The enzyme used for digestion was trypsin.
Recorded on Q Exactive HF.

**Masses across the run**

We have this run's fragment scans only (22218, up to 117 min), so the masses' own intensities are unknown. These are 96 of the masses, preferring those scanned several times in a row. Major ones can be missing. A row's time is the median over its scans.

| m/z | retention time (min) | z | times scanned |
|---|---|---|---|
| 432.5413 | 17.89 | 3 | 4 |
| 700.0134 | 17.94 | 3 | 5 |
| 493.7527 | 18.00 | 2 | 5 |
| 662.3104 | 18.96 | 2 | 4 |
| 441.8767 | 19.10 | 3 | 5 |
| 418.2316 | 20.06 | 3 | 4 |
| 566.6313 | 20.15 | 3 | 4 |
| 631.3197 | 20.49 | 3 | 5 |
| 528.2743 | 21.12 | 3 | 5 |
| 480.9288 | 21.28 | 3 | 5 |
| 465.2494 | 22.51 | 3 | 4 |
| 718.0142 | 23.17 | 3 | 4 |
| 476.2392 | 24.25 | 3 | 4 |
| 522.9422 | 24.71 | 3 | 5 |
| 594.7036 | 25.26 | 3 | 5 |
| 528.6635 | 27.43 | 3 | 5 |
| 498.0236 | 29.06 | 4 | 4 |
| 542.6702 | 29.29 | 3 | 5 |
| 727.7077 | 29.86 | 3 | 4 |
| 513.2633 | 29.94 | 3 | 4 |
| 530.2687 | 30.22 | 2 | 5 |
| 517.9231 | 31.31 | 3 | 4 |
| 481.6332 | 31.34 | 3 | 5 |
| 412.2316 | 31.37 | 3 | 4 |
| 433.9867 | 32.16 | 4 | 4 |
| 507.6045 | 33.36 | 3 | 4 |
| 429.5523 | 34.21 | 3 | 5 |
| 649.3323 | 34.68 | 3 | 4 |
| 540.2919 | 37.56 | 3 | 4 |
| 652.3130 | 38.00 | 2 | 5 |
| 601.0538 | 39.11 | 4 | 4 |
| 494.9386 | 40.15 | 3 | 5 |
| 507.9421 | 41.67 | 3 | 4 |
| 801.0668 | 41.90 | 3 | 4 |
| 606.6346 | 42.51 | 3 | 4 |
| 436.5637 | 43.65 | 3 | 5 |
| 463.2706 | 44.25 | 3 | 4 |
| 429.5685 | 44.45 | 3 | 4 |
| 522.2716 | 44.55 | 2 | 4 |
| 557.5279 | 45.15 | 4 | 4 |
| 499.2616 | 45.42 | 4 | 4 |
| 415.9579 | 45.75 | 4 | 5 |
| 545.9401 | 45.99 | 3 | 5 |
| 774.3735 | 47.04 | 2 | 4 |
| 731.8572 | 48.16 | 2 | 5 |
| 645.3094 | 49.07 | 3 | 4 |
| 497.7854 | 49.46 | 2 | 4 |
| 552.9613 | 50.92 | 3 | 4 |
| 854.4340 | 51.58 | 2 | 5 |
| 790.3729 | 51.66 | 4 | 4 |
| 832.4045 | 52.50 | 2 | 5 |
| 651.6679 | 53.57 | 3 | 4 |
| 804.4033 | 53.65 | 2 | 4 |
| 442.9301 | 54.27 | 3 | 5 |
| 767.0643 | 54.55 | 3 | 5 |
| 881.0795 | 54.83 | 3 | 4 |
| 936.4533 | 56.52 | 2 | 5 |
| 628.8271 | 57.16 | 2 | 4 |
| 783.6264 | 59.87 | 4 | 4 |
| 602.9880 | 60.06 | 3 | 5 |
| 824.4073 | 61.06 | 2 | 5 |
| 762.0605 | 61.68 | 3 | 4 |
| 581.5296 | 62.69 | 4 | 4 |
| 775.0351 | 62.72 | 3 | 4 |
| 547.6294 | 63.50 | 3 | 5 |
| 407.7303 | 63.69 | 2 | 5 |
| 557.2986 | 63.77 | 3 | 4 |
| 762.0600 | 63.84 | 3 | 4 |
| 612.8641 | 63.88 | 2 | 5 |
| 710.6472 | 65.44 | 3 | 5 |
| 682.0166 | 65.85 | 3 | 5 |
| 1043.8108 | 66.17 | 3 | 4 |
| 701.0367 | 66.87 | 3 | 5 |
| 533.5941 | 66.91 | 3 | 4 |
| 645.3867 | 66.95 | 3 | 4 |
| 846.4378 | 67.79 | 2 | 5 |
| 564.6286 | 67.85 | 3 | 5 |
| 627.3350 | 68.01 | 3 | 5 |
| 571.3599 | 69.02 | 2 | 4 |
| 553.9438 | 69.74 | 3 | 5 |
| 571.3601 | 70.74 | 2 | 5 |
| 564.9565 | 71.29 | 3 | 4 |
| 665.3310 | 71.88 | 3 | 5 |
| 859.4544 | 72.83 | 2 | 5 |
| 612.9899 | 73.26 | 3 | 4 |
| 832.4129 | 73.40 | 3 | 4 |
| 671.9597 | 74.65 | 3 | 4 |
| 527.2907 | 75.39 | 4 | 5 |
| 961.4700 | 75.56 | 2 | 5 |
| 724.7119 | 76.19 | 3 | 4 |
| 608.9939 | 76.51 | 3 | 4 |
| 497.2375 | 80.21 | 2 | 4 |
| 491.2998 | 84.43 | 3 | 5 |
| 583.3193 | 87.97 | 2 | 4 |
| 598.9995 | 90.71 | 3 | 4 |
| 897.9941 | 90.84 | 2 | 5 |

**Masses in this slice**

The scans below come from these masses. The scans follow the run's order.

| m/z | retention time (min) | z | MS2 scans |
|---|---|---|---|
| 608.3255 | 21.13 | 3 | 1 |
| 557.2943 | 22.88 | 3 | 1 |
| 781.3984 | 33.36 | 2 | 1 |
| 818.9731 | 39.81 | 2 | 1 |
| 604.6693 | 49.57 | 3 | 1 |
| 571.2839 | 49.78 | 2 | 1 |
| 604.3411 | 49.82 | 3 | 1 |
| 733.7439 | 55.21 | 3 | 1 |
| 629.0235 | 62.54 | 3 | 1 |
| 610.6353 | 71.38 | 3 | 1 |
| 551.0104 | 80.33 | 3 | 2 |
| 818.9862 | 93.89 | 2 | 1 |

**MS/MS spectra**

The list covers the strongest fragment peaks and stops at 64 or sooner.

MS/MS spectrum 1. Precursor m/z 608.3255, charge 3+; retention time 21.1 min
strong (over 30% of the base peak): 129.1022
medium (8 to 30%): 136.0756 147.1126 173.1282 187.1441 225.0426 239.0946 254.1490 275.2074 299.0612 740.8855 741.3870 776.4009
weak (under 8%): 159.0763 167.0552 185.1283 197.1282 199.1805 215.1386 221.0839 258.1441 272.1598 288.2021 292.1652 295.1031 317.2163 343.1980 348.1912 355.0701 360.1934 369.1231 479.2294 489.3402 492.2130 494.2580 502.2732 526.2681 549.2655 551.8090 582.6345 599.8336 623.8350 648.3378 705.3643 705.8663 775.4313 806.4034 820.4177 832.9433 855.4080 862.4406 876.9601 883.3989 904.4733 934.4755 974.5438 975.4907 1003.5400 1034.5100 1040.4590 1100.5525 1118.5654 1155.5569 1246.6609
Putative peptide: ASIAAYKDVEGNDTLKK
Certainty: very strong
Other contenders: none
Explained peaks: y1-H2O 129.1022; imm Y 136.0756; y1 147.1126; y14 2+ 776.4009; y13 2+ isotope 741.3870; b3-H2O 254.1490; y13 2+ 740.8855; y2 275.2074; y10 1118.5654; b2 159.0763; y7 775.4313; b3 272.1598; y12 2+ isotope 705.8663; y11 2+ 623.8350; y9 1003.5400; y15 2+ 832.9433; y12 2+ 705.3643; y8 904.4733; y11 1246.6609; b4 343.1980; b8 820.4177; y10-H2O 1100.5525; y4 489.3402; y9 2+ 502.2732

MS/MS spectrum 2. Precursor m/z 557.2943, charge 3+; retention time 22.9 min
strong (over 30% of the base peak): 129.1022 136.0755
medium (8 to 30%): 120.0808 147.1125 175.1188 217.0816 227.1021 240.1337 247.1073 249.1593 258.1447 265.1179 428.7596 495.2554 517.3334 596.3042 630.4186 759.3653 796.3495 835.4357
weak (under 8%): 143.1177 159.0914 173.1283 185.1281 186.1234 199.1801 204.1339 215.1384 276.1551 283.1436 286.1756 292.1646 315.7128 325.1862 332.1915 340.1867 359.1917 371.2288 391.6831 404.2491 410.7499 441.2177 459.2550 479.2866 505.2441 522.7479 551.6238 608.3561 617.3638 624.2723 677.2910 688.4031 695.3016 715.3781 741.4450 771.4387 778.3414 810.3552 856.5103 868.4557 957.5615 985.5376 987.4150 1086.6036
Putative peptide: EYYKETPEILKEK
Certainty: very strong
Other contenders: none
Explained peaks: y1-H2O 129.1022; imm Y 136.0755; y1 147.1125; a2 265.1179; y4 517.3334; y7 2+ 428.7596; b6-H2O 796.3495; y5 630.4186; y2-H2O 258.1447; precursor 2+ 835.4357; y7 856.5103; y3 404.2491; y2 276.1551; y9 1086.6036; y6-H2O 2+ 371.2288; b5-H2O 695.3016; internal PEI 340.1867; precursor-NH3 3+ 551.6238; y5 2+ 315.7128; y6-H2O 741.4450; y8 957.5615; internal KET 359.1917; y8 2+ 479.2866

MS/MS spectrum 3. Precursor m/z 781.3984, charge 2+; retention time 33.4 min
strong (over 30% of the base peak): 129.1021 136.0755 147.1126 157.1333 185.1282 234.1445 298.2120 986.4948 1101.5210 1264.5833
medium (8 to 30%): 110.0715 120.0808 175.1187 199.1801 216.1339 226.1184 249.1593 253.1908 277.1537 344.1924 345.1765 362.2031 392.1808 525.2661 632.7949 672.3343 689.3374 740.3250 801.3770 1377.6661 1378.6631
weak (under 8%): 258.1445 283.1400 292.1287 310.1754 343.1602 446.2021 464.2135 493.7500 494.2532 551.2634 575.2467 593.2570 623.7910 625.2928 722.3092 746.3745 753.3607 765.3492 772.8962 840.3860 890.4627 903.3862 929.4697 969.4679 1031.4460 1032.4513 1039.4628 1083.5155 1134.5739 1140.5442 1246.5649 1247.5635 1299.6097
Putative peptide: ALIYDGKEFYQSK
Certainty: very strong
Other contenders: none
Explained peaks: b2 185.1282; y1-H2O 129.1021; imm Y 136.0755; a2 157.1333; y10 1264.5833; b3 298.2120; y2 234.1445; y1 147.1126; y9 1101.5210; y8 986.4948; y10 2+ 632.7949; imm F 120.0808; y6 801.3770; internal IY-CO 249.1593; y5 672.3343; y3-NH3 345.1765; y11 2+ 689.3374; y4 525.2661; y3 362.2031; internal IYD 392.1808; y3-H2O 344.1924; y11 isotope 1378.6631; y11 1377.6661; internal IY 277.1537; y2-H2O 216.1339; internal KE 258.1445; y9 2+ 551.2634; y10-NH3 1247.5635; internal YQ 292.1287; y8 2+ isotope 494.2532; internal YDGK 464.2135; y7 929.4697; y8 2+ 493.7500; b8 890.4627; y10-H2O 1246.5649; y10-H2O 2+ 623.7910; y9-H2O 1083.5155; y8-NH3 969.4679

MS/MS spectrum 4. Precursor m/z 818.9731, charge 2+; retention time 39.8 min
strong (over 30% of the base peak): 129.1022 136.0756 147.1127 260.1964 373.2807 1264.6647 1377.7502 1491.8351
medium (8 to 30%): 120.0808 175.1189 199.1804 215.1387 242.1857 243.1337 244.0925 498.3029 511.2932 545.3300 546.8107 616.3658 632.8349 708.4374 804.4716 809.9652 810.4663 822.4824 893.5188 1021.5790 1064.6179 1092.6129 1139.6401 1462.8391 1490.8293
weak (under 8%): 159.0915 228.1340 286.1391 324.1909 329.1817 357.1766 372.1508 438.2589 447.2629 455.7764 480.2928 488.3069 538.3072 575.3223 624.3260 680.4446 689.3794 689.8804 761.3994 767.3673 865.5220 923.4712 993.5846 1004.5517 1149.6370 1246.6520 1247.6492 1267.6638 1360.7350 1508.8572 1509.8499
Putative peptide: ELVRPINAQAGDLLK
Certainty: very strong
Other contenders: none
Explained peaks: b12 1264.6647; y1-H2O 129.1022; y1 147.1127; y2 260.1964; b13 1377.7502; y3 373.2807; b14 isotope 1491.8351; precursor-NH3 2+ 810.4663; b4 498.3029; b9 1021.5790; internal AGD 244.0925; b14 1490.8293; b2 243.1337; a2 215.1387; b12 2+ 632.8349; precursor-H2O 2+ 809.9652; y11 1139.6401; b8 893.5188; a14 1462.8391; b10 2+ 546.8107; b7 822.4824; b9 2+ 511.2932; y5 545.3300; b10 1092.6129; y2-H2O 242.1857; y6 616.3658; b6 708.4374; b7-H2O 804.4716; a10 1064.6179; internal GDL 286.1391; b8 2+ 447.2629; b12-H2O isotope 1247.6492; a8 865.5220; internal QAGD 372.1508; internal IN 228.1340; b12-NH3 2+ 624.3260; internal AGDL 357.1766; b8-H2O 2+ 438.2589; a9 993.5846; b11 1149.6370; y4 488.3069; b4-H2O 480.2928; b13 2+ isotope 689.8804; b3-H2O 324.1909; b12-H2O 1246.6520; b9-NH3 1004.5517; a6 680.4446; b11 2+ 575.3223; b13 2+ 689.3794

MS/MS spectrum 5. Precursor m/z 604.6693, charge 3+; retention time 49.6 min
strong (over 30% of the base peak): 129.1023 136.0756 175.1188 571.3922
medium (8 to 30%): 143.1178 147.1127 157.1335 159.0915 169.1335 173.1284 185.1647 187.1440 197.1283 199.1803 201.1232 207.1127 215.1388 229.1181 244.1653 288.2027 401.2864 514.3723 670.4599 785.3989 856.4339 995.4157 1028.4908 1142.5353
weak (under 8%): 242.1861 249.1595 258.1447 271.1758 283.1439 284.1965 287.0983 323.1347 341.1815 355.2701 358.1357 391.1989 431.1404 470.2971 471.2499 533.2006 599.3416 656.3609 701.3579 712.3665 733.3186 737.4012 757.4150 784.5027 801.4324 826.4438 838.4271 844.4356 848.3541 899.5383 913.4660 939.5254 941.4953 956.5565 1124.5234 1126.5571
Putative peptide: KILDEGQ(deam)AGDNVGLLLR
Certainty: very strong
Other contenders: none
Explained peaks: y5 571.3922; y1 175.1188; y3 401.2864; b11 1142.5353; b7 785.3989; y6 670.4599; y2 288.2027; b3-H2O 2+ 169.1335; b10 1028.4908; y4 514.3723; b8 856.4339; y7 784.5027; b2 242.1861; internal GLL 284.1965; y2-NH3 271.1758; b4 470.2971; b3 355.2701; y9 956.5565; internal GDN 287.0983; y9-NH3 939.5254; b6 656.3609; b5 599.3416; y8 899.5383; internal AGDN 358.1357; b9 913.4660; b11-H2O 1124.5234; b8-H2O 838.4271; internal DEGQ(deam) 431.1404

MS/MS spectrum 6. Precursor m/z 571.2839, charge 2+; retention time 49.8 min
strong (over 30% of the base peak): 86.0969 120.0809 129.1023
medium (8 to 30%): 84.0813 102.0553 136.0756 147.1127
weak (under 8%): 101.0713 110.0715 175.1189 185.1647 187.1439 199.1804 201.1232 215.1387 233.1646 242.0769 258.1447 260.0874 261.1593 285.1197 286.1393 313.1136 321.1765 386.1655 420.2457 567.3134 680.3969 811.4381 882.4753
Putative peptide: N(deam)GSAMLFVSSK
Certainty: strong
Other contenders: none
Explained peaks: imm L/I 86.0969; imm F 120.0809; y1-H2O 129.1023; imm K-NH3 84.0813; y1 147.1127; internal LF-CO 233.1646; y3 321.1765; b3-H2O 242.0769; y5 567.3134; y6 680.3969; y7 811.4381; internal LF 261.1593; b4-H2O 313.1136; b3 260.0874; y4 420.2457; y8 882.4753

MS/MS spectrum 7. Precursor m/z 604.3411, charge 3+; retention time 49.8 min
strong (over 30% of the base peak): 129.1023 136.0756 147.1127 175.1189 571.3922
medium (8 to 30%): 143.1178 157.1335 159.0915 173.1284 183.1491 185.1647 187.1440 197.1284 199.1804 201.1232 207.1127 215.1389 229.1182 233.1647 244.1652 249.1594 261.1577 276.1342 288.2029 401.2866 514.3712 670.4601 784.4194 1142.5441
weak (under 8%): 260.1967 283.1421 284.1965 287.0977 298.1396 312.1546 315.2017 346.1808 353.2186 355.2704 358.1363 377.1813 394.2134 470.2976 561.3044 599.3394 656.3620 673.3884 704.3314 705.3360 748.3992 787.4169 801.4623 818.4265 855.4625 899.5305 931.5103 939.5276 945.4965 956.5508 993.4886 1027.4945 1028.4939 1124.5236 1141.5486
Compared with scan 5, this peptide measures about 0.98 Da lighter. The peaks in common include that scan's y1, y2, y3, y4, y5, y6, y8 and y9. Shifted by that mass: scan 5's b7 to 784.4194, b8 to 855.4625, b11 to 1141.5486.
Putative peptide: KILDEGQAGDNVGLLLR
Certainty: very strong
Other contenders: none
Explained peaks: y5 571.3922; y1 175.1189; y3 401.2866; y6 670.4601; y4 514.3712; b7 784.4194; y2 288.2029; b11 1141.5486; y9-NH3 939.5276; y9 956.5508; b4 470.2976; b3 355.2704; b6 656.3620; internal GLL 284.1965; b8 855.4625; internal GDN 287.0977; b5 599.3394; y8 899.5305; internal AGDN 358.1363; b11-NH3 1124.5236

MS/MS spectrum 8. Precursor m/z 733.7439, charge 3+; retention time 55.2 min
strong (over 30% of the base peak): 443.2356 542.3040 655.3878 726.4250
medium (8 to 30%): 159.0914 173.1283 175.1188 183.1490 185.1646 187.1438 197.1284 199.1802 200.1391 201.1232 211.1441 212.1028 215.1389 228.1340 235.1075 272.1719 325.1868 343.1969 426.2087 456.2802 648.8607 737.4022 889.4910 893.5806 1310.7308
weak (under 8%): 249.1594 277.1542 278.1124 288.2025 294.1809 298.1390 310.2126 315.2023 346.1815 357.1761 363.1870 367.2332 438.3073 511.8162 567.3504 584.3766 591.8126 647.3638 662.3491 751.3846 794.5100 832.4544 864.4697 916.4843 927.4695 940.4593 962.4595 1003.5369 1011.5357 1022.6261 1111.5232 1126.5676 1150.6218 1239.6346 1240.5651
Putative peptide: AASLLKPLVESSNYALVPGNR
Certainty: very strong
Other contenders: none
Explained peaks: y4 443.2356; y6 655.3878; y7 726.4250; y5 542.3040; y1 175.1188; internal SL 201.1232; y4-NH3 426.2087; b4-H2O 325.1868; b14 2+ 737.4022; internal SL-CO 173.1283; y8 889.4910; b5 456.2802; b3-H2O 212.1028; b4 343.1969; b9 893.5806; internal PL-CO 183.1490; internal PL 211.1441; b13 1310.7308; internal YA 235.1075; internal VP 197.1284; b10 1022.6261; y14-NH3 2+ 751.3846; b8 794.5100; internal NY 278.1124; y9 1003.5369; b10 2+ 511.8162; internal PLV 310.2126; internal KPLV 438.3073; a4 315.2023; b6 584.3766; b6-NH3 567.3504; internal LVPG 367.2332; y3 346.1815

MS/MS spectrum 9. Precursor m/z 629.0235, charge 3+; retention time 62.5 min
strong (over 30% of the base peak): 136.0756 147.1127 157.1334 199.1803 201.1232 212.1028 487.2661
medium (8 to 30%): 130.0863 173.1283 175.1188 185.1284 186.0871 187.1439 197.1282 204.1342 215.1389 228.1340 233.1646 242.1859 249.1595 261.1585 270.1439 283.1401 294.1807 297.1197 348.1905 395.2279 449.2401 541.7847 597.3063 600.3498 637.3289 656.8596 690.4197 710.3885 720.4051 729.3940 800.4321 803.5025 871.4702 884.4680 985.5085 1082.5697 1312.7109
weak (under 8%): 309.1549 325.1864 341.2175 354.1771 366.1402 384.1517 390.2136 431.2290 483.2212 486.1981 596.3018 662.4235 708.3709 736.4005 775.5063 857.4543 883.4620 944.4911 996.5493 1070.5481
Putative peptide: KITIYAIPNAAELPWGK
Certainty: very strong
Other contenders: none
Explained peaks: imm Y 136.0756; y4 487.2661; y1 147.1127; internal PNA 283.1401; y1-NH3 130.0863; b7 803.5025; b6 690.4197; y2 204.1342; y10 2+ 541.7847; y6 729.3940; y7 800.4321; y5 600.3498; y10 1082.5697; b2 242.1859; y9 985.5085; internal TIYA 449.2401; y8 871.4702; internal IYA 348.1905; a6 662.4235; a7 775.5063; internal PNAAEL 596.3018; internal PNAA 354.1771; internal IPN 325.1864; y3 390.2136; internal PNAAE 483.2212

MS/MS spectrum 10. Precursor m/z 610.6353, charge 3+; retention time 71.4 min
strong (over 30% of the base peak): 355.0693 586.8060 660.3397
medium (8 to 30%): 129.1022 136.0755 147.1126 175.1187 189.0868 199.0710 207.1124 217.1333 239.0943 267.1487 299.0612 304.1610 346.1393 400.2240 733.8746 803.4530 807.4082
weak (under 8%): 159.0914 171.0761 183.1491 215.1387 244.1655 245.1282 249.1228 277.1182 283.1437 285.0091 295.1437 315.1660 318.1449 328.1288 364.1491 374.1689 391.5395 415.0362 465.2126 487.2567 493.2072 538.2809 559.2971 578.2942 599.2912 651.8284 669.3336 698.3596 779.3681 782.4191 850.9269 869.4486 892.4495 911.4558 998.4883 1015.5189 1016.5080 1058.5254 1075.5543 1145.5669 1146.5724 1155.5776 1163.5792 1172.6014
Putative peptide: ESFFFPFELPREER
Certainty: very strong
Other contenders: none
Explained peaks: y9 2+ 586.8060; y10 2+ 660.3397; y11 2+ 733.8746; y1 175.1187; y2 304.1610; internal FF-CO 267.1487; b2-H2O 199.0710; b3-H2O 346.1393; y12 2+ 807.4082; y6 2+ 400.2240; internal FP-CO 217.1333; a2 189.0868; internal FF 295.1437; internal FP 245.1282; y8 2+ 538.2809; y5-NH3 669.3336; internal PFE 374.1689; y9-NH3 2+ 578.2942; y7-NH3 911.4558; b4-H2O 493.2072; internal FE 277.1182; y6-NH3 782.4191; y13 2+ 850.9269; b3 364.1491; internal FE-CO 249.1228; y8-NH3 1058.5254; y10-NH3 2+ 651.8284; y9 1172.6014; y8 1075.5543; y9-NH3 1155.5776; internal PFEL 487.2567

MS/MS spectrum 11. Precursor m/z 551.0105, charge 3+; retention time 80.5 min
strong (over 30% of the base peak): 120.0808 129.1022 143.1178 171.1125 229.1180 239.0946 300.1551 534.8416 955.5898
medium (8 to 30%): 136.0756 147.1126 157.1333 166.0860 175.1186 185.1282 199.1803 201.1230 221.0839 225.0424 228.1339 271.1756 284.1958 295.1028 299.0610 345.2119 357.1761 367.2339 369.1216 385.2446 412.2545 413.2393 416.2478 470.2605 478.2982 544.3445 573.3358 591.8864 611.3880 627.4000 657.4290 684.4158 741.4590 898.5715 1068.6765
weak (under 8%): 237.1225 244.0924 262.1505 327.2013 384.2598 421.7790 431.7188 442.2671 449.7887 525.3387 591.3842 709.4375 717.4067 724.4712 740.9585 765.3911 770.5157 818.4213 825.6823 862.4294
Putative peptide: GIIDAILGGAILKAPTK
Certainty: moderate
Other contenders: none
Explained peaks: a2 143.1178; internal IDA 300.1551; y10 955.5898; b2 171.1125; y1-H2O 129.1022; y11 2+ 534.8416; y11 1068.6765; y3 345.2119; y6 657.4290; y1 147.1126; y10 2+ 478.2982; y4 416.2478; y14 2+ 684.4158; internal IIDA 413.2393; y9 898.5715; y5 544.3445; internal LGG 228.1339; b5 470.2605; b3 284.1958; y12 2+ 591.3842; y15 2+ 740.9585; y7 770.5157; a5 442.2671; y3-H2O 327.2013; y9 2+ 449.7887

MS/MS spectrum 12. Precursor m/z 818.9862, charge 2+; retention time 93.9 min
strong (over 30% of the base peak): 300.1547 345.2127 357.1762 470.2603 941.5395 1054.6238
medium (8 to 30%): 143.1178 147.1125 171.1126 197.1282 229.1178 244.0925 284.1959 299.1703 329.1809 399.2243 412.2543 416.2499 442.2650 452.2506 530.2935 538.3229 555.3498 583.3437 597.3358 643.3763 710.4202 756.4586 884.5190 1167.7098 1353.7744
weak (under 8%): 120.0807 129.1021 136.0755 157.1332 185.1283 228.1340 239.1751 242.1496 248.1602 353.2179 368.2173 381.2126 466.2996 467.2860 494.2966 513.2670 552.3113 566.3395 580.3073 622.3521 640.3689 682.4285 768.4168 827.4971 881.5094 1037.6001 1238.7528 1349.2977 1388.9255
Putative peptide: GIIDAILGGAILNAPTK
Certainty: very strong
Other contenders: none
Explained peaks: y10 941.5395; y11 1054.6238; b5 470.2603; y3 345.2127; internal IDA 300.1547; y9 884.5190; b6 583.3437; y4 416.2499; y6 643.3763; y12 1167.7098; y5 530.2935; a5 442.2650; b2 171.1126; a2 143.1178; b3 284.1959; a6 555.3498; y7 756.4586; internal ID 229.1178; internal LNA 299.1703; y14 1353.7744; b4 399.2243; internal AILN 412.2543; b5-H2O 452.2506; y1 147.1125; b4-H2O 381.2126; y5-NH3 513.2670; internal GAI 242.1496; y1-H2O 129.1021; y13 1238.7528; y11-NH3 1037.6001; y2 248.1602; y8 827.4971; internal AI 185.1283; internal LN 228.1340; internal AI-CO 157.1332; b10 881.5094

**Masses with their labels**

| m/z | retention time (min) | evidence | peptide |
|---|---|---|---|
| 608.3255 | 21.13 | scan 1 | ASIAAYKDVEGNDTLKK |
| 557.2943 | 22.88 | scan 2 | EYYKETPEILKEK |
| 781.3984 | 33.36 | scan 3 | ALIYDGKEFYQSK |
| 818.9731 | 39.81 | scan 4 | ELVRPINAQAGDLLK |
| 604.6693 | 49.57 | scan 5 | KILDEGQ(deam)AGDNVGLLLR |
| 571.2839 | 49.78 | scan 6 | N(deam)GSAMLFVSSK |
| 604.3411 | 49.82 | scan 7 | KILDEGQAGDNVGLLLR |
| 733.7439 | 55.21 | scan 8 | AASLLKPLVESSNYALVPGNR |
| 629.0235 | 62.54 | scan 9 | KITIYAIPNAAELPWGK |
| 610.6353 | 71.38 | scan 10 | ESFFFPFELPREER |
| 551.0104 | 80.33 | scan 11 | GIIDAILGGAILKAPTK (uncertain) |
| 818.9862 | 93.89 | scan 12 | GIIDAILGGAILNAPTK |